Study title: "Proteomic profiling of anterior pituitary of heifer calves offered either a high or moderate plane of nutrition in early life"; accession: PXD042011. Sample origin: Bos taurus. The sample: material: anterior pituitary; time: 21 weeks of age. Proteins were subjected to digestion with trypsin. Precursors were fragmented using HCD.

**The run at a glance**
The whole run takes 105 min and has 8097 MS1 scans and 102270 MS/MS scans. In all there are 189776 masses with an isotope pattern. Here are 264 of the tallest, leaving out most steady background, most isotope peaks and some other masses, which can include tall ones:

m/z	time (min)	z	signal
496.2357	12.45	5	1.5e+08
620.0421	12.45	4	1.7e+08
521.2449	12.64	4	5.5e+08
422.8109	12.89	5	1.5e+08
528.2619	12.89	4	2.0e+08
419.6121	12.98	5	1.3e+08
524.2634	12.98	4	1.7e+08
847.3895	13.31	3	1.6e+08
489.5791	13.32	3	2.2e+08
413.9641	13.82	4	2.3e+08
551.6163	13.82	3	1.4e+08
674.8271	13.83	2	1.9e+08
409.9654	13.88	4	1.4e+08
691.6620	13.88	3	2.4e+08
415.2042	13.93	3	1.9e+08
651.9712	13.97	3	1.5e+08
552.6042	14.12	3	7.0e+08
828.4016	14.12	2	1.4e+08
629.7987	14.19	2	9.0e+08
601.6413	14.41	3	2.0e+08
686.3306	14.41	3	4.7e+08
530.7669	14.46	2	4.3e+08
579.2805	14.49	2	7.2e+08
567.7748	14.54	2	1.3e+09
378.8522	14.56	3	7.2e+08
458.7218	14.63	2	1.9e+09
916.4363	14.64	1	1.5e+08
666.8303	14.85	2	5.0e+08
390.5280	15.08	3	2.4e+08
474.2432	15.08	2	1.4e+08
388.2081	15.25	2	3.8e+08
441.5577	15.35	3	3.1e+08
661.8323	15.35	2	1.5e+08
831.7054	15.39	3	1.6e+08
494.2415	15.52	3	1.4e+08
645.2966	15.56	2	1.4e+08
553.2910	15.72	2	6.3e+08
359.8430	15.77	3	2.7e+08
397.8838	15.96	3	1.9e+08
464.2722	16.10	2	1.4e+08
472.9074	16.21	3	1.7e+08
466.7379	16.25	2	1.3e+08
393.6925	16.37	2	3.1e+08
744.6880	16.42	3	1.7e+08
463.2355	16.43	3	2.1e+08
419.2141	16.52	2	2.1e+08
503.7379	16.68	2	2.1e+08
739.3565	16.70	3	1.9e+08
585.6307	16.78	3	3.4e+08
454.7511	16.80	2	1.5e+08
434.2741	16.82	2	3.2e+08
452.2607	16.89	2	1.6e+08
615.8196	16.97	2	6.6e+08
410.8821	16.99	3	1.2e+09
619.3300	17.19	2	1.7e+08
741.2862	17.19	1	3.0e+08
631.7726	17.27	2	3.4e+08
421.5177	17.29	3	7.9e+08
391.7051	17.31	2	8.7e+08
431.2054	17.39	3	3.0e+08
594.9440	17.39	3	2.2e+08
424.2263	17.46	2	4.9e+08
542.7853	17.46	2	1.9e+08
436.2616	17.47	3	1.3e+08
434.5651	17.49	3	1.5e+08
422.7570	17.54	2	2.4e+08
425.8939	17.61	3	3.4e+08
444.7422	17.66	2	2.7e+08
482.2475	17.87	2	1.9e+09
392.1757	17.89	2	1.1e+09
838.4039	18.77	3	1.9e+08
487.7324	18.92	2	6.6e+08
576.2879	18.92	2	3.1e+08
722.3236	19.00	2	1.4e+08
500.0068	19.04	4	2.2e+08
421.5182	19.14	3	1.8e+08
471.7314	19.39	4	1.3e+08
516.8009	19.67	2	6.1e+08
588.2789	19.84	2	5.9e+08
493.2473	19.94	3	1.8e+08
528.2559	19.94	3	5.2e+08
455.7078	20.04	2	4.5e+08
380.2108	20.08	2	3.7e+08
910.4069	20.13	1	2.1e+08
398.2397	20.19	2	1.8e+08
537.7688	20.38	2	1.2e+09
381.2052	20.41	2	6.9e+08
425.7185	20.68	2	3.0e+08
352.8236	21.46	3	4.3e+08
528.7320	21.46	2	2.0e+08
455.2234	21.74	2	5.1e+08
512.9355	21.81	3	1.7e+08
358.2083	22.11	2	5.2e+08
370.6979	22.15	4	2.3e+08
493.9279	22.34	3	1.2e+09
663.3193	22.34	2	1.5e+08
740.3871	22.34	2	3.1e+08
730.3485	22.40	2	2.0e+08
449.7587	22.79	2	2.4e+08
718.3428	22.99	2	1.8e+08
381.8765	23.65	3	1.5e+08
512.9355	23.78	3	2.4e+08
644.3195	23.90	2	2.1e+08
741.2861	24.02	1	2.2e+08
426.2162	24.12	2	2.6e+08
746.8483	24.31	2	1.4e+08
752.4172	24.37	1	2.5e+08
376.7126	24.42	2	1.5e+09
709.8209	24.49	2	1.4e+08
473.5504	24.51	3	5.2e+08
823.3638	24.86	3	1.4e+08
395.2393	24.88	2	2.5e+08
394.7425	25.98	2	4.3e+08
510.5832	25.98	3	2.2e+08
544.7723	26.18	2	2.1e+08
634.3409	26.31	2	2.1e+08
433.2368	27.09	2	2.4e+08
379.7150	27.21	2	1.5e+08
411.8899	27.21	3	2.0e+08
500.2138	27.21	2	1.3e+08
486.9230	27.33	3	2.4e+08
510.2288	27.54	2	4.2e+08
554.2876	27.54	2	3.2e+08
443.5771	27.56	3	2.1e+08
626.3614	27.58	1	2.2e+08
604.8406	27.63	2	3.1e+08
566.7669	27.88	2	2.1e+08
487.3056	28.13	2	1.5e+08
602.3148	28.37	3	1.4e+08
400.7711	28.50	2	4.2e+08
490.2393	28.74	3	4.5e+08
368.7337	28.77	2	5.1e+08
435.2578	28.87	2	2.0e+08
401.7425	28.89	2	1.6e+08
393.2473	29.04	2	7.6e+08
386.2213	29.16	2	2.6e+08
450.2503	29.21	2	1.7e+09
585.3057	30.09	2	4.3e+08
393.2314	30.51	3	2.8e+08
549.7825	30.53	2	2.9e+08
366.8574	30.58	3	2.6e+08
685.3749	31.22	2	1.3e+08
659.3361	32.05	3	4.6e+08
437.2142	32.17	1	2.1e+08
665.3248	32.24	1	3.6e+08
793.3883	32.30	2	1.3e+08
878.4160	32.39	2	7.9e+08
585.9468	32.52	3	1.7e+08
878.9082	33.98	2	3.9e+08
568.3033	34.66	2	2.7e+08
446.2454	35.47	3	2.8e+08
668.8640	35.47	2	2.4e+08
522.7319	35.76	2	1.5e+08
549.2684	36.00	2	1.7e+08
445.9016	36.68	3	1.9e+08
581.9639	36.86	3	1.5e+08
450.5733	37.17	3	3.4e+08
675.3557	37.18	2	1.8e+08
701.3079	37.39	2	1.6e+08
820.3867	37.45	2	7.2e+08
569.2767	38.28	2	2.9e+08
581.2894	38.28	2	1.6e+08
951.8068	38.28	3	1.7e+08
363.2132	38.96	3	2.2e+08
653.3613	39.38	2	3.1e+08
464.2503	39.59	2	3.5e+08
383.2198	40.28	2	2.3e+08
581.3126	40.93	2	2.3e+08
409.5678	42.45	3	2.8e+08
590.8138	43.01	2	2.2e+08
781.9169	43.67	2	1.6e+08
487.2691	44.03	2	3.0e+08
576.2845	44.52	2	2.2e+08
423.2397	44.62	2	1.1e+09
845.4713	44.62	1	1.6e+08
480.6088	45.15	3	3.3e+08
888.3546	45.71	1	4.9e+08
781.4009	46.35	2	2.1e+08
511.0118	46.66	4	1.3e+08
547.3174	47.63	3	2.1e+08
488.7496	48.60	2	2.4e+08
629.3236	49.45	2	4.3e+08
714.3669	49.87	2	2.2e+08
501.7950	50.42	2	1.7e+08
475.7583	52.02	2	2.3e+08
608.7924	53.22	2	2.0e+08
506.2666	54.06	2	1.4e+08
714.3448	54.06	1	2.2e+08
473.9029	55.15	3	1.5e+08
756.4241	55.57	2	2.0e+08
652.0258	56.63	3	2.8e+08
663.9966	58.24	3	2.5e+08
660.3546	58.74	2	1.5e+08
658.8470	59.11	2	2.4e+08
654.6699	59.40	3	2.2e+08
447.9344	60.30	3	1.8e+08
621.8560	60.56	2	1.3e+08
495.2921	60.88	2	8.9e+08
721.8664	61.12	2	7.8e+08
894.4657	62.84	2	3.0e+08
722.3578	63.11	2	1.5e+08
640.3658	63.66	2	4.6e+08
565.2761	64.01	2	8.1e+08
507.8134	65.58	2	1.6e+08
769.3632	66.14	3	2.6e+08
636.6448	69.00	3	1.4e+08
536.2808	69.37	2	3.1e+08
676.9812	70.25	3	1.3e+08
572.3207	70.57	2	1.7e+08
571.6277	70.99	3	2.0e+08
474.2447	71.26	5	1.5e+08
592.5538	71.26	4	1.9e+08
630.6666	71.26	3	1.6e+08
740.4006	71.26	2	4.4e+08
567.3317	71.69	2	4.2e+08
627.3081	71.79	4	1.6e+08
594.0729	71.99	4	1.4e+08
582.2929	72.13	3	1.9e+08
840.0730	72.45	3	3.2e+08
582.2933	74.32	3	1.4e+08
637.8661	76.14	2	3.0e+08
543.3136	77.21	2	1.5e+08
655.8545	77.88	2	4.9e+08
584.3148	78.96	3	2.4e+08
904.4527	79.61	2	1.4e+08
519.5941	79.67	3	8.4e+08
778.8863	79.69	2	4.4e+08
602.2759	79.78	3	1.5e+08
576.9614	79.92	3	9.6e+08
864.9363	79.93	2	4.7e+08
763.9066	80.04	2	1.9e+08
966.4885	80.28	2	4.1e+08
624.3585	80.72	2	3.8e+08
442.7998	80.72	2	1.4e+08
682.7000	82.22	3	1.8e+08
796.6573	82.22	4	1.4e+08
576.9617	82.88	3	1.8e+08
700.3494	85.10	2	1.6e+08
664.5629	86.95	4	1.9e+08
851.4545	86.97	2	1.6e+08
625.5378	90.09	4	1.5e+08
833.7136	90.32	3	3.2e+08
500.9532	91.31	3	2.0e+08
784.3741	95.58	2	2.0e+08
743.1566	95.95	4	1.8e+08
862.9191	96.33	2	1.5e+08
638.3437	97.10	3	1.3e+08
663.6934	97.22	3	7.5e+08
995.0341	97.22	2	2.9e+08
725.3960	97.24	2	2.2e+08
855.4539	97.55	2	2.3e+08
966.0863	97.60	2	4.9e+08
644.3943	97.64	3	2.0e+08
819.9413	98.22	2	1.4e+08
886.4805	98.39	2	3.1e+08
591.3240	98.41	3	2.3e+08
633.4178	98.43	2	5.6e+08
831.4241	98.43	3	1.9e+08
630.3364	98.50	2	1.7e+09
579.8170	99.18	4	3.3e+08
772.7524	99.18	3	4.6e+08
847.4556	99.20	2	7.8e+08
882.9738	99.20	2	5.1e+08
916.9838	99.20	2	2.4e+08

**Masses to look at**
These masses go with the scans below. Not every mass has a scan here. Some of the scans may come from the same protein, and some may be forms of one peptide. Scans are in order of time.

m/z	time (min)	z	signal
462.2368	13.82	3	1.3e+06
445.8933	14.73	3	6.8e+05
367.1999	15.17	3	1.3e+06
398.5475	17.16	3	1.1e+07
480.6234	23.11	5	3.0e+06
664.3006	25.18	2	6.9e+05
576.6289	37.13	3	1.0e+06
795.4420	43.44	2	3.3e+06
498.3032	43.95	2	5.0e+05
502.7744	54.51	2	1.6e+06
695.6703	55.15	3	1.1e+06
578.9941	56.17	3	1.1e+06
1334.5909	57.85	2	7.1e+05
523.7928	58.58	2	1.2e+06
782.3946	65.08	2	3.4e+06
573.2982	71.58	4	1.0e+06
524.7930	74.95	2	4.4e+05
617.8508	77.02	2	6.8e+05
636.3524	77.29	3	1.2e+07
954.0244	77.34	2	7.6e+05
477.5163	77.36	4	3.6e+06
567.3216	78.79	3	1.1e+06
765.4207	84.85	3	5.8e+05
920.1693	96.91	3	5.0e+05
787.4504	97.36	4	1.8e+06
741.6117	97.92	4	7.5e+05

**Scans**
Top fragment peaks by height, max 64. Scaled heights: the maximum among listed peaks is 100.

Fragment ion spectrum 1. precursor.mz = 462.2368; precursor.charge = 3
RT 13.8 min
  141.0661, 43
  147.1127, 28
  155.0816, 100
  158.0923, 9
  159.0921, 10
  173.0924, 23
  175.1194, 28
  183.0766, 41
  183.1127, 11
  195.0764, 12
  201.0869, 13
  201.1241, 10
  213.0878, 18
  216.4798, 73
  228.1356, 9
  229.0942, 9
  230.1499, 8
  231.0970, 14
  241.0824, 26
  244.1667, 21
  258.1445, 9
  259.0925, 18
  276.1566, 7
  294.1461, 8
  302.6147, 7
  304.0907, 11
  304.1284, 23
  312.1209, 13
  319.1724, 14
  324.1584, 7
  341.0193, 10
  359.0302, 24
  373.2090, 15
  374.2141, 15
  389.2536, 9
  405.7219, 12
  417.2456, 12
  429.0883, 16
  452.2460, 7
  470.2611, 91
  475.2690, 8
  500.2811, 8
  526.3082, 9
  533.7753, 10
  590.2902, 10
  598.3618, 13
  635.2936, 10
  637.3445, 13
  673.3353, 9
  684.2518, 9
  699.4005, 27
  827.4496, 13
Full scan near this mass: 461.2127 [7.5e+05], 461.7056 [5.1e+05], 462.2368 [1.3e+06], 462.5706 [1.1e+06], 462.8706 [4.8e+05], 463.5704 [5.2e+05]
Fragment matches: y4 470.2611; b2-H2O 183.0766; y1 147.1127; y6 699.4005; a2 173.0924; y3 373.2090; y5 598.3618; b2 201.0869; y7 827.4496; b3-H2O 312.1209; y7-NH3²⁺ 405.7219; y2-H2O 258.1445; y4-H2O 452.2460; y2 276.1566
Likeliest peptide: EAEEVQTKPPEK [99%]
Source protein: Artiodactyl-specific sub-telomeric protein (LOC508098, B3VNC2)

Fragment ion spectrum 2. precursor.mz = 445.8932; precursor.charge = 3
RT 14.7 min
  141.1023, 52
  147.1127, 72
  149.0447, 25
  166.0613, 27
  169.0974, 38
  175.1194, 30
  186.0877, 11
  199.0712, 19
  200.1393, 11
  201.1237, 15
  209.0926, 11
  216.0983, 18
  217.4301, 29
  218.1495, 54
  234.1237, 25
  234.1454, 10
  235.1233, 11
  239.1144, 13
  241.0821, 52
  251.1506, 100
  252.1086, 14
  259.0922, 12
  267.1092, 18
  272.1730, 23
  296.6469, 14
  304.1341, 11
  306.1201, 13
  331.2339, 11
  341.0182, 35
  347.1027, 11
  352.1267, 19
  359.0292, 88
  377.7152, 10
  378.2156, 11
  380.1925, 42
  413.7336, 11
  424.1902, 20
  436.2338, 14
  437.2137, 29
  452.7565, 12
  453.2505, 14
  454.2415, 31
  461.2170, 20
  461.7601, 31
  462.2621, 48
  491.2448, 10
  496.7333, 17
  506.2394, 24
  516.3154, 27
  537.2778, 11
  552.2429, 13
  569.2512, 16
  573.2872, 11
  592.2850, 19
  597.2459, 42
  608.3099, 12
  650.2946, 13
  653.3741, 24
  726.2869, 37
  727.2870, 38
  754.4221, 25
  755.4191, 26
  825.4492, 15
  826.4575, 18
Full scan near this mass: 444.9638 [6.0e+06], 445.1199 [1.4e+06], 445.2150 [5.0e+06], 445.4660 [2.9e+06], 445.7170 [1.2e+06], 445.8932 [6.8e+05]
Fragment matches: y1 147.1127; b4 437.2137; y5 491.2448
Likeliest peptide: HDIAGTIHSGAEK [85%]
Source protein: protein-tyrosine-phosphatase (PTPN12, A0A3Q1M0B4)

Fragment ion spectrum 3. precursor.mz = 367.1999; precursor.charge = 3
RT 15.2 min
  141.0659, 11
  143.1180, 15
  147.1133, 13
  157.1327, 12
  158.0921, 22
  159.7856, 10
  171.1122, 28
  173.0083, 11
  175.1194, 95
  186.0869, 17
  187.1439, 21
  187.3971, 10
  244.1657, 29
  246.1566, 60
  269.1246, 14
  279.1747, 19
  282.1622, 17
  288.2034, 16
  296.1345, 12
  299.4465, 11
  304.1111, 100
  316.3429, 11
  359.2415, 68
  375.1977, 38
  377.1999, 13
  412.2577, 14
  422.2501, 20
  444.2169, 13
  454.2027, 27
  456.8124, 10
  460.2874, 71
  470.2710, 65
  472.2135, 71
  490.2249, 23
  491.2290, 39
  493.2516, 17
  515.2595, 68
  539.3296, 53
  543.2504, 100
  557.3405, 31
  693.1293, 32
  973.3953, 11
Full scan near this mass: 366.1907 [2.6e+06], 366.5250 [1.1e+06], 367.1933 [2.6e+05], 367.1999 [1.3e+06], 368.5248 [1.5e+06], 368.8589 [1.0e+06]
Fragment matches: b5 543.2504; y1 175.1194; y4 460.2874; b4 472.2135; y3 359.2415; a5 515.2595; y5-H2O 539.3296; y5 557.3405; b4-H2O 454.2027; y1-NH3 158.0921; y5²⁺ 279.1747; y2 288.2034; b2-NH3 269.1246; a4 444.2169
Likeliest peptide: EREGAPTALR [99%]
Source protein: Rab11 family-interacting protein 1 (RAB11FIP1, E1BKQ2)

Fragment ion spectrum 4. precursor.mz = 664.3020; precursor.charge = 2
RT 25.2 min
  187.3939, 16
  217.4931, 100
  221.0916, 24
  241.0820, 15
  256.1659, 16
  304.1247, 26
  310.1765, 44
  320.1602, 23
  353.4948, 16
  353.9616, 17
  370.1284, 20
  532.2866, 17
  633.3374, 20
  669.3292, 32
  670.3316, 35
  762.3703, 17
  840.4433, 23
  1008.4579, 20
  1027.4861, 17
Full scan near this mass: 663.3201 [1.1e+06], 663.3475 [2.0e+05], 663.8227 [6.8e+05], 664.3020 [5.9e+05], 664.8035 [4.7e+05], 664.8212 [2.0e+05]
Fragment matches: b2 221.0916; b3 320.1602; y6 633.3374; y9 1008.4579; y5 532.2866; y7 762.3703
Likeliest peptide: YGVMDETTAQGR [90%]
Source protein: Dehydrogenase/reductase SDR family member 7B (DHRS7B, Q3T0R4)

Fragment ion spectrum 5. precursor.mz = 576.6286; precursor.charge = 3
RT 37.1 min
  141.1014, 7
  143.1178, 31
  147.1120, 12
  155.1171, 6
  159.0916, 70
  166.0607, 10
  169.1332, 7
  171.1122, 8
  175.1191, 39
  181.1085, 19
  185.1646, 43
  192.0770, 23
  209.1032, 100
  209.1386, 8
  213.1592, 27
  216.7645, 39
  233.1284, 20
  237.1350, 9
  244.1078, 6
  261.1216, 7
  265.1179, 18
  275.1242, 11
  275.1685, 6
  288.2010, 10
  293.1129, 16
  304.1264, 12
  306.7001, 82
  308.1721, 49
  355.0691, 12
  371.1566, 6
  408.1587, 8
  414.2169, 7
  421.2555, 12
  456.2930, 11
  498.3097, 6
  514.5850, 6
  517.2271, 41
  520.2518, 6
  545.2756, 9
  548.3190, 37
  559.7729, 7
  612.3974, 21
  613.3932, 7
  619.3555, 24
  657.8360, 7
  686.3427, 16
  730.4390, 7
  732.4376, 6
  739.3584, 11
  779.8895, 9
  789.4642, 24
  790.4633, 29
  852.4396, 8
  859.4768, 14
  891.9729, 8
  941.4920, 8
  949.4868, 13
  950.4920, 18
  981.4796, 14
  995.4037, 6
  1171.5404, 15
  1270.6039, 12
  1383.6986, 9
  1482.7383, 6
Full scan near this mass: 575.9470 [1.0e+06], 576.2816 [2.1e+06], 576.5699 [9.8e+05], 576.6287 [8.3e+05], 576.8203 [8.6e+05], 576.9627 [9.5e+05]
Fragment matches: immonium W 159.0916; y1 175.1191; a2 143.1178; y12²⁺ 686.3427; y8 981.4796; y6 739.3584; y4 545.2756; b2 171.1122; y7 852.4396; y11²⁺ 657.8360; y9²⁺ 559.7729; b4 414.2169
Likeliest peptide: GLWGPVHELGHNQQR [99%]
Source protein: TRPM8 channel-associated factor 2 (TCAF2, A6QLU7)
Further peaks fit a co-eluting peptide: HHNQPYC(cam)GIAPYIR (3+, m/z 575.95): b2 275.1242; y2 288.2010; b4 517.2271; y4 548.3190; y5 619.3555; y6 732.4376; y7 789.4642; y8 949.4868

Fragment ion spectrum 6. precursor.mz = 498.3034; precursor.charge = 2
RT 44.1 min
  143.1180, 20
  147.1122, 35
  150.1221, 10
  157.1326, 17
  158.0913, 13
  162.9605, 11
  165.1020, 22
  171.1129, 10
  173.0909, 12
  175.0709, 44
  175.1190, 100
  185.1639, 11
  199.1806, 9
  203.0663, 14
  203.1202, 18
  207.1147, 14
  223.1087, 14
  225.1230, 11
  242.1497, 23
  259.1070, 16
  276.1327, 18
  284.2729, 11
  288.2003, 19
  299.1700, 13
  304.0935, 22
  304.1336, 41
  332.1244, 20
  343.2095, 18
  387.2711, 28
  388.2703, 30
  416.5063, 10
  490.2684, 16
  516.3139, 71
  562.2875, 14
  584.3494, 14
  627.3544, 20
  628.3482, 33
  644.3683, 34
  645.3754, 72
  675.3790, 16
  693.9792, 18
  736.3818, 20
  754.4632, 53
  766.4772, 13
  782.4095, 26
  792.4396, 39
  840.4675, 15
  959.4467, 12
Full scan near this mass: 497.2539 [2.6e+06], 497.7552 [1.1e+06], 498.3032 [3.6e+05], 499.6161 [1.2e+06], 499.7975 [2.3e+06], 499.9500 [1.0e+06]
Fragment matches: y1 175.1190; y7 754.4632; b2 242.1497; y3 343.2095; y5 584.3494; b3 299.1700; y1-NH3 158.0913; b2-NH3 225.1230
Likeliest peptide: LQGLQIPAR [95%]
Source protein: Intraflagellar transport protein 122 homolog (IFT122, A0AAA9SFN2)

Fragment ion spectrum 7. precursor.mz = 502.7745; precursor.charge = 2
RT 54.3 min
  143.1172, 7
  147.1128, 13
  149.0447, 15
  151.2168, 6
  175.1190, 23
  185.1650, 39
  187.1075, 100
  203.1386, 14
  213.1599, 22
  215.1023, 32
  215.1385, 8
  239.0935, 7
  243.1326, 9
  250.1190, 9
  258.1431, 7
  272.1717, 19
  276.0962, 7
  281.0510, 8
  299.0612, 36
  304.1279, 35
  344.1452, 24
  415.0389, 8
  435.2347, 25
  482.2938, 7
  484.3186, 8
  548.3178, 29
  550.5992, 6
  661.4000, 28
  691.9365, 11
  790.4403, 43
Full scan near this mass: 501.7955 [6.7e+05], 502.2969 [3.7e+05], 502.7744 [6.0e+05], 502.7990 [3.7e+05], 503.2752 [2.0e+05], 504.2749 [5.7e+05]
Fragment matches: a2 187.1075; y6 790.4403; b2 215.1023; y4 548.3178; y5 661.4000; y3 435.2347; b3 344.1452; y1 175.1190; y2 272.1717; EL internal 243.1326; EL-CO internal 215.1385
Likeliest peptide: DVELLYPR [99%]
Source protein: Inter-alpha-trypsin inhibitor heavy chain H1 (ITIH1, Q0VCM5)

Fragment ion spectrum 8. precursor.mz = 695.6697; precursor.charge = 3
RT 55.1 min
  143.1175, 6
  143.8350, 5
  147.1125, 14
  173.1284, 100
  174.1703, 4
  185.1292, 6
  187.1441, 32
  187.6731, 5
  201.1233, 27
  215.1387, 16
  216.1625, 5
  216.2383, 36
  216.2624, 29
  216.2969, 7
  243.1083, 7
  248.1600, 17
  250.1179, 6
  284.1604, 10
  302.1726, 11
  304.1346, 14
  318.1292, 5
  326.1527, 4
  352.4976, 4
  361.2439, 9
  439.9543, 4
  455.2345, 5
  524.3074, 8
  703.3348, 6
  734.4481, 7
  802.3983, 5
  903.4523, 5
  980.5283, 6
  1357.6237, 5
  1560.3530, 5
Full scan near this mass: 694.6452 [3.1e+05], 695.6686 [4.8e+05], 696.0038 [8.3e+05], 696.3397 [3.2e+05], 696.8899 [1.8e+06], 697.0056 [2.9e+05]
Fragment matches: none
Likeliest peptide: unassigned

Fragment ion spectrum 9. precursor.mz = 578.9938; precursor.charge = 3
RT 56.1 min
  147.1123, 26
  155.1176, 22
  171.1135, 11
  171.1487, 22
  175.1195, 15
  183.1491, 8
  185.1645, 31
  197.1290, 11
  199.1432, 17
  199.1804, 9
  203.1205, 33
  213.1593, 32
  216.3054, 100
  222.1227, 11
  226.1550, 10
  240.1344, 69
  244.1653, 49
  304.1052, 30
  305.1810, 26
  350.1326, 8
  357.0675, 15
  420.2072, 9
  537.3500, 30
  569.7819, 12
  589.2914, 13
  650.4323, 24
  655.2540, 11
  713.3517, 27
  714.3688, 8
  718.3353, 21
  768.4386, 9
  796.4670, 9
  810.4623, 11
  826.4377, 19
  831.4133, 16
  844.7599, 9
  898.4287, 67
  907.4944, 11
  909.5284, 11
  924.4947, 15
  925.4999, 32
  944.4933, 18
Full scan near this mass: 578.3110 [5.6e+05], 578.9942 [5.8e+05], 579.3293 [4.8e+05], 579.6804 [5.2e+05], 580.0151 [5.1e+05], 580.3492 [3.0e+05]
Fragment matches: y9 925.4999; b5 537.3500; y7 713.3517; y1 147.1123; y3 305.1810; b6 650.4323; y8 826.4377; b8 909.5284; y9-H2O 907.4944; b7 810.4623; y4 420.2072
Likeliest peptide: LRAPVIC(cam)VLGHVDTGK [99%]
Source protein: Eukaryotic translation initiation factor 5B (EIF5B, F1N6Y7)

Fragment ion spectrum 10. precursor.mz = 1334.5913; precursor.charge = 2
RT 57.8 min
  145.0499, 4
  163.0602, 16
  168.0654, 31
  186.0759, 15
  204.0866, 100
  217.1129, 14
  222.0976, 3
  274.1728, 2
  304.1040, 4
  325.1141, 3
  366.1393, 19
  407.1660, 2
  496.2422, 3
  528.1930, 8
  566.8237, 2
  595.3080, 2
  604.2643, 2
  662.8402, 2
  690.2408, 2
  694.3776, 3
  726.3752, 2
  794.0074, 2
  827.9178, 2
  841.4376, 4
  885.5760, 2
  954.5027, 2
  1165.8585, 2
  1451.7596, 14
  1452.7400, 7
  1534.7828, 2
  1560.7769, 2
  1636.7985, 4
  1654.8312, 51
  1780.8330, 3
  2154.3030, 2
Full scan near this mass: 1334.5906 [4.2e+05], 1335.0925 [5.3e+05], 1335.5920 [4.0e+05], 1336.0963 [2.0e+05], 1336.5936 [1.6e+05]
Fragment matches: none
Likeliest peptide: no peptide assigned

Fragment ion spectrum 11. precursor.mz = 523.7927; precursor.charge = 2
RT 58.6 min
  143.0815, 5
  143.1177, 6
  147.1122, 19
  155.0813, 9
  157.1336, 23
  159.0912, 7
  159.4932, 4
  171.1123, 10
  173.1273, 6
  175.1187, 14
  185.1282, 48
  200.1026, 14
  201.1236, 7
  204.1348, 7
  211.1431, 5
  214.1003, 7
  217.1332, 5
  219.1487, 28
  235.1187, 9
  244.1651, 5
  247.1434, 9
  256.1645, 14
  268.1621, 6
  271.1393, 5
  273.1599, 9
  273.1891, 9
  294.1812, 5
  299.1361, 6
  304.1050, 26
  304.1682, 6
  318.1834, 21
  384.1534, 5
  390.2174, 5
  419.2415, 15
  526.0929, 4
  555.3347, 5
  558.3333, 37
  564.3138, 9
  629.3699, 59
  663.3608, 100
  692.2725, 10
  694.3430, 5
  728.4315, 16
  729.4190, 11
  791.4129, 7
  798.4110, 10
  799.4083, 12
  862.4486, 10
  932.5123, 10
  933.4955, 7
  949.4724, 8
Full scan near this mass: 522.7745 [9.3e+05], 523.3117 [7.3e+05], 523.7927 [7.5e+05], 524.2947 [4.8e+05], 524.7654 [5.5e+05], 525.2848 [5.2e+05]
Fragment matches: y5 663.3608; b2 185.1282; a2 157.1336; y3 419.2415; y1 175.1187; b3 256.1645; y7 862.4486; y6 791.4129; y8 933.4955; AAQ internal 271.1393
Likeliest peptide: LAAQPFPFR [99%]
Source protein: TRPM8 channel-associated factor 2 (TCAF2, A6QLU7)

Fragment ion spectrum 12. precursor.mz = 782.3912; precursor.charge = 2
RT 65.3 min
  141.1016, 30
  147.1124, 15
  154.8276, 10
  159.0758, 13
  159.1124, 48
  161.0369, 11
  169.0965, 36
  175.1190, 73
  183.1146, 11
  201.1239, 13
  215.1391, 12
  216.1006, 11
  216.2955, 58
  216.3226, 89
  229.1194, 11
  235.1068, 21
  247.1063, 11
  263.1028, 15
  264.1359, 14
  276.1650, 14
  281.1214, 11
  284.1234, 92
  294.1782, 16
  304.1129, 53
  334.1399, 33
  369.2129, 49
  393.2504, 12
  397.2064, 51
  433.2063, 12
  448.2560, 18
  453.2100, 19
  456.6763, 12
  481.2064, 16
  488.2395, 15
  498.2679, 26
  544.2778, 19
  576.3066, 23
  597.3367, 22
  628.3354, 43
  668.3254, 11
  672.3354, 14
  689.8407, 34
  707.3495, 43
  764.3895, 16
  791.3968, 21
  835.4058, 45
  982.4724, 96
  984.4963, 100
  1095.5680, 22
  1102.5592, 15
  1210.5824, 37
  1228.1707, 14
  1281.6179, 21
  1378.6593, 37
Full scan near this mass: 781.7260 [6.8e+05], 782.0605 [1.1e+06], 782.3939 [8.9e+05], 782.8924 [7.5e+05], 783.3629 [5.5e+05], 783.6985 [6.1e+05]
Fragment matches: none
Likeliest peptide: no peptide assigned

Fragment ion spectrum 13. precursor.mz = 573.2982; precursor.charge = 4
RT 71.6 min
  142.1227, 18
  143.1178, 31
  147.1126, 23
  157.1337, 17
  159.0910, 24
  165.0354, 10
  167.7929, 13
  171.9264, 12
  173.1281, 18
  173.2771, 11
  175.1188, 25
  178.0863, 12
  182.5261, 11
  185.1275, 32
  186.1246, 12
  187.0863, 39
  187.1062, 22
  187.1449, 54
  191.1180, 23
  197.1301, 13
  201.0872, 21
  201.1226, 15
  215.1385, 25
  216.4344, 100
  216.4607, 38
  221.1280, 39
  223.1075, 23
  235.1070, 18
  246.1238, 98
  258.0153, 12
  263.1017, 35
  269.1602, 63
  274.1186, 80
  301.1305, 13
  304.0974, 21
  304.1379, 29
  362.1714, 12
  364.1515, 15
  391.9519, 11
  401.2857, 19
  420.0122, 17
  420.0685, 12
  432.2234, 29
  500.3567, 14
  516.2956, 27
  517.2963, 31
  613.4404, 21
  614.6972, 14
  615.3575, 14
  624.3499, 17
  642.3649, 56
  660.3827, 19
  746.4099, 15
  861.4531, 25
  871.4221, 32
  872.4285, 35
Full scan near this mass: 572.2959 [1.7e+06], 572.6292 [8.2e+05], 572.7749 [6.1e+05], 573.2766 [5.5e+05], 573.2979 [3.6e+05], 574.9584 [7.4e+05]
Fragment matches: none
Likeliest peptide: unknown

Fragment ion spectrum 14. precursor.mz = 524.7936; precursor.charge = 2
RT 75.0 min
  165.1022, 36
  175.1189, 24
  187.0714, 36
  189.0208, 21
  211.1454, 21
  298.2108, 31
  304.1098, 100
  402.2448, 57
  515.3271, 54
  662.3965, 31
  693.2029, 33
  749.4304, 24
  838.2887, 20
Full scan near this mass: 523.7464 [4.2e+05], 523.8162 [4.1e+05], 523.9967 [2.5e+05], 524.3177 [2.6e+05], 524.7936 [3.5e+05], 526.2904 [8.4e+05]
Fragment matches: y4 402.2448; y5 515.3271; b2 187.0714; y6 662.3965; y1 175.1189; y7 749.4304
Likeliest peptide: EGLSFLGGLR [99%]
Source protein: Rab11 family-interacting protein 1 (RAB11FIP1, E1BKQ2)

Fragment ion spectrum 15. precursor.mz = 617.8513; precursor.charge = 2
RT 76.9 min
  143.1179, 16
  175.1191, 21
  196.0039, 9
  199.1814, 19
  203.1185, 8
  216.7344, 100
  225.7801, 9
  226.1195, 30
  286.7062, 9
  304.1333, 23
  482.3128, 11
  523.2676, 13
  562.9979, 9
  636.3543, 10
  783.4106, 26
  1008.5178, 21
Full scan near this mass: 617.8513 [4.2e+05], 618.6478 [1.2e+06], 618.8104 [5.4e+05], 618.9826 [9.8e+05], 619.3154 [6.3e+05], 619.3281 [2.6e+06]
Fragment matches: y6 783.4106; y1 175.1191; y8 1008.5178; a2 199.1814; y4 523.2676; y5 636.3543
Likeliest peptide: ILPQFIFNSR [99%]
Source protein: Eukaryotic translation initiation factor 5B (EIF5B, F1N6Y7)

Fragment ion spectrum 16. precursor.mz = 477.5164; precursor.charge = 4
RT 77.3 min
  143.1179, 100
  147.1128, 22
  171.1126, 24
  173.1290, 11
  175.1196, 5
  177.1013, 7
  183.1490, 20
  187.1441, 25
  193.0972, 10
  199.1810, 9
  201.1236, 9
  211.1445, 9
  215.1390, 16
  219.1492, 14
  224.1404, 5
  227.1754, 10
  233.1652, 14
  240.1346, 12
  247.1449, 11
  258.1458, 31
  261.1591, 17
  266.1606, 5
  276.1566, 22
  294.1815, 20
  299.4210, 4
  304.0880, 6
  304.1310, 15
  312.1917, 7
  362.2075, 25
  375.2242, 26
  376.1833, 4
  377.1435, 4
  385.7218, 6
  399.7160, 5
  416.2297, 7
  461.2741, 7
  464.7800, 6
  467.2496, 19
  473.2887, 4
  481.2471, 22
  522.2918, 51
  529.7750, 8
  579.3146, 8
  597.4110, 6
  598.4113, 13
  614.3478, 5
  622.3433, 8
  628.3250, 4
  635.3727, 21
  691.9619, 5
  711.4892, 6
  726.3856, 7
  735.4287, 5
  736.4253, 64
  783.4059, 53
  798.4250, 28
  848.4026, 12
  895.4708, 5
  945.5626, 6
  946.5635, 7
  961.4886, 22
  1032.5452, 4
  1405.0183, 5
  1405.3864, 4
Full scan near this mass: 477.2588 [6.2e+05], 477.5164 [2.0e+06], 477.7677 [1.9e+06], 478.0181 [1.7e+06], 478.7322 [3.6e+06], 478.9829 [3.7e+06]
Fragment matches: y6 736.4253; y4 522.2918; y2-H2O 258.1458; b7 798.4250; y3 375.2242; TLF internal 362.2075; b4 481.2471; y1 147.1128; y2 276.1566; b8 961.4886; y5 635.3727; PIT-H2O internal 294.1815; b9²⁺ 529.7750; b3²⁺ 177.1013; PIT internal 312.1917; y8 946.5635; TLFV internal 461.2741; y8-H2O²⁺ 464.7800; b2 266.1606; b7²⁺ 399.7160; b5 628.3250
Likeliest peptide: KHSQFIGYPITLFVEK [99%]
Source protein: Heat shock protein HSP 90-alpha (HSP90AA1, Q76LV2)

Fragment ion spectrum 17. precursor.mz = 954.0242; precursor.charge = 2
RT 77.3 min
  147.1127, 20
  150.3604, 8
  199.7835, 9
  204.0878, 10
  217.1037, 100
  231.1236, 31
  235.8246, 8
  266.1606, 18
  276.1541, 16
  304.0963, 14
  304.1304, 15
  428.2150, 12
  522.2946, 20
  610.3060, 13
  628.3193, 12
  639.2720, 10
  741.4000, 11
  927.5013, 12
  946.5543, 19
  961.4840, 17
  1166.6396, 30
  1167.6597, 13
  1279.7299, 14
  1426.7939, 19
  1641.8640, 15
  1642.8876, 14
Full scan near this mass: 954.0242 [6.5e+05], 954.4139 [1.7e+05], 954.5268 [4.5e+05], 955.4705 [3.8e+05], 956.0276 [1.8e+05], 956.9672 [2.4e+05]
The same neutral mass as scan 16, in a different charge state and at about the same time. The peaks in common include that scan's b2, b5, b8, y1, y2, y4 and y8.
Fragment matches: y10 1166.6396; y1 147.1127; y4 522.2946; y12 1426.7939; y8 946.5543; b2 266.1606; b8 961.4840; y2 276.1541; y14 1641.8640; y11 1279.7299; b5-H2O 610.3060; b5 628.3193; b6 741.4000
Likeliest peptide: KHSQFIGYPITLFVEK [99%]
Source protein: Heat shock protein HSP 90-alpha (HSP90AA1, Q76LV2)

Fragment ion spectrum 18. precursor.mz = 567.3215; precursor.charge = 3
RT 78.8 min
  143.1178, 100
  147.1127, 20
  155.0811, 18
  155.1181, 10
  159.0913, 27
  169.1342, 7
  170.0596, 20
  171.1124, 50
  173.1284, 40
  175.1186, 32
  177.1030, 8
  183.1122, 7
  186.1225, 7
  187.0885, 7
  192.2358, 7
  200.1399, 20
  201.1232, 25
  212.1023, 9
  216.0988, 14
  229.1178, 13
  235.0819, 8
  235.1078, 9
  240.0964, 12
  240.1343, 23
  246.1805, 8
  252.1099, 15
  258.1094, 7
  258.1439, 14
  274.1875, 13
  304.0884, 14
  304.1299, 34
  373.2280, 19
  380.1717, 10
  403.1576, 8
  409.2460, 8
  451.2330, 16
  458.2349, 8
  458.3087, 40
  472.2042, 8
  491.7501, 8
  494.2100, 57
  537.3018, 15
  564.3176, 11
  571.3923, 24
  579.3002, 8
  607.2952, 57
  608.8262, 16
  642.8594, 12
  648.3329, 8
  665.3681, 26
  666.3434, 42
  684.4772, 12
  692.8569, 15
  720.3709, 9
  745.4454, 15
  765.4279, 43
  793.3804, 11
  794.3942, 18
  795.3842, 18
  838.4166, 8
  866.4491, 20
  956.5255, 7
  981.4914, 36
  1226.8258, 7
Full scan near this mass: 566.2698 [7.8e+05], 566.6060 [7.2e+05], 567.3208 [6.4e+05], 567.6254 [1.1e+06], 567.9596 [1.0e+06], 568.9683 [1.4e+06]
Fragment matches: a2 143.1178; b2 171.1124; y13²⁺ 765.4279; y1 175.1186; y11²⁺ 665.3681; b3-H2O 240.1343; y6²⁺ 373.2280; y10²⁺ 608.8262; y6 745.4454; b3 258.1439; NEID internal 472.2042; y8-NH3 956.5255
Likeliest peptide: AVSLINEIDIGRFPR [90%]
Source protein: COMM domain containing 10 (COMMD10, A4FUB5)

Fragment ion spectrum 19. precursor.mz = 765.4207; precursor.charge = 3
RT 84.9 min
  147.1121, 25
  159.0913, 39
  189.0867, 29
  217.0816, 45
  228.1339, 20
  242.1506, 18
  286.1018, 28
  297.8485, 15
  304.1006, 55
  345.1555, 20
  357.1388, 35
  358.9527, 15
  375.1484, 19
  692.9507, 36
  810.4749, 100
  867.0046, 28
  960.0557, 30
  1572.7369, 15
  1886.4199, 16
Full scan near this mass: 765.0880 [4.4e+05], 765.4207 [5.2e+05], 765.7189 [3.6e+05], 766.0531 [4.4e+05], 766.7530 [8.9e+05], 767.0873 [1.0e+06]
Fragment matches: none
Likeliest peptide: no reliable match

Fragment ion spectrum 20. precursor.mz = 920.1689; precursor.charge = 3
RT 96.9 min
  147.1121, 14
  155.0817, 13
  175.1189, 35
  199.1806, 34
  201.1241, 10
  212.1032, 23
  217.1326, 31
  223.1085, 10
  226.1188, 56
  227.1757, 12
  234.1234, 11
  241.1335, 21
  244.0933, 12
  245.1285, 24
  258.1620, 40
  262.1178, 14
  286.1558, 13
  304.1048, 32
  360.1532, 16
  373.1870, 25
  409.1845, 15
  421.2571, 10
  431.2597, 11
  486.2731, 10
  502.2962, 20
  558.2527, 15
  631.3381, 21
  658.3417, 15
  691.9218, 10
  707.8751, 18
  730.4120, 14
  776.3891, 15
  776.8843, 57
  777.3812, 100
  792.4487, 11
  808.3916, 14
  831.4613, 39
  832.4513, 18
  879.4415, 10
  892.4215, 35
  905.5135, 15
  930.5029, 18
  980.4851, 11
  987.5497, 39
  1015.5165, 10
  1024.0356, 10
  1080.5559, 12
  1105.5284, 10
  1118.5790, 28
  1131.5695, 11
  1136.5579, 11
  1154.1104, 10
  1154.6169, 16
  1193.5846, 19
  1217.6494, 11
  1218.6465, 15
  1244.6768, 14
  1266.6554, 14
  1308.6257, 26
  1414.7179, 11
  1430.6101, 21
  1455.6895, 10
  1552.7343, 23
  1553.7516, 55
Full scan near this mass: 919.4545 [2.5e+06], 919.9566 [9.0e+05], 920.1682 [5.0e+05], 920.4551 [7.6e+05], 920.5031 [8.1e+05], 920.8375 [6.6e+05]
Fragment matches: y8 831.4613; y10 987.5497; a2 199.1806; y11 1118.5790; PQF internal 373.1870; y6 631.3381; y5 502.2962; y21²⁺ isotope 1154.6169; y12 isotope 1218.6465; y1 147.1121; y7 730.4120; y23²⁺ 1266.6554; b2 227.1757; y4 431.2597; y12 1217.6494; y19-NH3²⁺ 1015.5165; y19²⁺ 1024.0356; LPQF internal 486.2731; y21²⁺ 1154.1104
Likeliest peptide: ILPQFIFNSRDPIVMGVTVEAGQVK [99%]
Source protein: Eukaryotic translation initiation factor 5B (EIF5B, F1N6Y7)

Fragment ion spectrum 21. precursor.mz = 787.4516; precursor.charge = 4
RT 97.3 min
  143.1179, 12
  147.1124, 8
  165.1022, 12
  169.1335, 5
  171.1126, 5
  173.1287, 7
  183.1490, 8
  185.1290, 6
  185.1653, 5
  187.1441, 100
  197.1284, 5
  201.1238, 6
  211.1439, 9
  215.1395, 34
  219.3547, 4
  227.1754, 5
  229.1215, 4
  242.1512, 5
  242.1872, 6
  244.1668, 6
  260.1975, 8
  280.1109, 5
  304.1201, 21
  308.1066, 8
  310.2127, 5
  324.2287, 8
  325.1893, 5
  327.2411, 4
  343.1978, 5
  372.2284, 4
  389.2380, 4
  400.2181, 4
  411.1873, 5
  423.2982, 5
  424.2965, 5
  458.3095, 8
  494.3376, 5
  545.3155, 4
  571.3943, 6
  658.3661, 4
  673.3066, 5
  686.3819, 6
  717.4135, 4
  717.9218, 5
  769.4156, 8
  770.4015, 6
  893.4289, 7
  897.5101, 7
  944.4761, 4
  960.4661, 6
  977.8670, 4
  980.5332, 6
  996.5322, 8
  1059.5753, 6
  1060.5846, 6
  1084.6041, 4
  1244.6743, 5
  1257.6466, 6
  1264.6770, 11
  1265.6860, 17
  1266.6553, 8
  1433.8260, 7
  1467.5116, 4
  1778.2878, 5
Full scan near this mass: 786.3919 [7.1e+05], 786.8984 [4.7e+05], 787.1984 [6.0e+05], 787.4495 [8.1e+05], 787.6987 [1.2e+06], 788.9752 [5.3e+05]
Fragment matches: a2 187.1441; b2 215.1395; y8 996.5322; y1 147.1124; y2 260.1975; LPL internal 324.2287; y12 1433.8260; y23³⁺ 897.5101; y2-H2O 242.1872; PVL internal 310.2127; b2-H2O 197.1284; PLLV internal 423.2982; b4 343.1978; y12²⁺ isotope 717.9218; LAG internal 242.1512; b4-H2O 325.1893; y26³⁺ 977.8670; y3 389.2380; y12²⁺ 717.4135
Likeliest peptide: TLAGLPLLVAYKEDEVPVLKDELIHELK at M+1 [90%]
Source protein: Eukaryotic translation initiation factor 5B (EIF5B, F1N6Y7)

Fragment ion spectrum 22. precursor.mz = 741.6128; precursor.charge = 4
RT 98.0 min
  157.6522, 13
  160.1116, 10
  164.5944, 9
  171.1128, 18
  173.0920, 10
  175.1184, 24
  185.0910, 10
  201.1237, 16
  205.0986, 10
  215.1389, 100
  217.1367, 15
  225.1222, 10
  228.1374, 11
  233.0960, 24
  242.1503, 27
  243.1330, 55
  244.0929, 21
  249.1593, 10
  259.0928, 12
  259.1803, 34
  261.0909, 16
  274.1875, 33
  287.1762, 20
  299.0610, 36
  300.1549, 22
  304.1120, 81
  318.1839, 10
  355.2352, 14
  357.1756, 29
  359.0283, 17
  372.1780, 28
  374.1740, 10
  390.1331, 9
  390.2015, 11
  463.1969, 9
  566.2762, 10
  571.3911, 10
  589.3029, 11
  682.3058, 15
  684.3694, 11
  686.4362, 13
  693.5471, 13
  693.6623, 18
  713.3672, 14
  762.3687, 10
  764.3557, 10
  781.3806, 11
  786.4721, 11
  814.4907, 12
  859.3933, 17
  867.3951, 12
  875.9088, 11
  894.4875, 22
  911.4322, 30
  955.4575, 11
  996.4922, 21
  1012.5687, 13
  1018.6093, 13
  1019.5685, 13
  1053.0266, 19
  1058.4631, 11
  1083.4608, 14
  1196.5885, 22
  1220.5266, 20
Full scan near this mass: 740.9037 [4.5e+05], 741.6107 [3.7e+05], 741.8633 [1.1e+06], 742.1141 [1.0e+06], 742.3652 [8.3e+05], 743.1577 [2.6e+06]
Fragment matches: a2 215.1389; b2 243.1330; y2 274.1875; y15²⁺ 911.4322; INE internal 357.1756; b3 372.1780; AVA internal 242.1503; y1 175.1184; b11-NH3 1196.5885; y17²⁺ 996.4922; y9 1220.5266; y18²⁺ 1053.0266; b7 859.3933; LAVA internal 355.2352; y8 1083.4608; b19³⁺ 713.3672; y14-NH3²⁺ 867.3951; b8-NH3 955.4575; y14²⁺ 875.9088; EMI internal 374.1740; b2-H2O 225.1222; EEM internal 390.1331
Likeliest peptide: LEEMINELAVAMTAVKHEQEYMEVR [90%]
Source protein: RNP24 (TMED2, C3V9V7)

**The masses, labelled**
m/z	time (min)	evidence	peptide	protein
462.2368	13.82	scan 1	EAEEVQTKPPEK	Artiodactyl-specific sub-telomeric protein (B3VNC2)
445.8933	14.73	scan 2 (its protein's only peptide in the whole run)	HDIAGTIHSGAEK	PTPN12 (rests on one peptide)
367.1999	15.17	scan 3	EREGAPTALR	RAB11FIP1
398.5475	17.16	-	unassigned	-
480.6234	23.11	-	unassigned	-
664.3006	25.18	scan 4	YGVMDETTAQGR	DHRS7B
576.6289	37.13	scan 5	GLWGPVHELGHNQQR	TCAF2
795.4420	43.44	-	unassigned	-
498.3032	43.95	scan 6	LQGLQIPAR	IFT122
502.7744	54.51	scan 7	DVELLYPR	ITIH1
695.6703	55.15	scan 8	unassigned	-
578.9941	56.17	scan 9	LRAPVIC(cam)VLGHVDTGK	EIF5B
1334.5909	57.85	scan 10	unassigned	-
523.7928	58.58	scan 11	LAAQPFPFR	TCAF2
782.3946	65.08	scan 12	unassigned	-
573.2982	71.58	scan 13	unassigned	-
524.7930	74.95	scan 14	EGLSFLGGLR	RAB11FIP1
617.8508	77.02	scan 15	ILPQFIFNSR	EIF5B
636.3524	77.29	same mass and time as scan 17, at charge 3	KHSQFIGYPITLFVEK	HSP90AA1
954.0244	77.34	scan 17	KHSQFIGYPITLFVEK	HSP90AA1
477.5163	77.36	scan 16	KHSQFIGYPITLFVEK	HSP90AA1
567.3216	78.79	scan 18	AVSLINEIDIGRFPR	COMMD10
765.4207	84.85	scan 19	unassigned	-
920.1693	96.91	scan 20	ILPQFIFNSRDPIVMGVTVEAGQVK	EIF5B
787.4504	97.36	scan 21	TLAGLPLLVAYKEDEVPVLKDELIHELK at M+1	EIF5B
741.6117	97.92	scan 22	LEEMINELAVAMTAVKHEQEYMEVR	TMED2

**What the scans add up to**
- Scans 3 and 14: 2 peptides of Rab11 family-interacting protein 1 (RAB11FIP1, E1BKQ2). These scans cover residues 298-307 and 457-466 of its 1220 residues.
- Scans 5 and 11: 2 peptides of TRPM8 channel-associated factor 2 (TCAF2, A6QLU7). These scans cover residues 700-708 and 750-764 of its 914 residues.
- Scans 9, 15, 20 and 21: 4 peptides of Eukaryotic translation initiation factor 5B (EIF5B, F1N6Y7). These scans cover residues 628-643, 940-967 and 1095-1119 of its 1223 residues.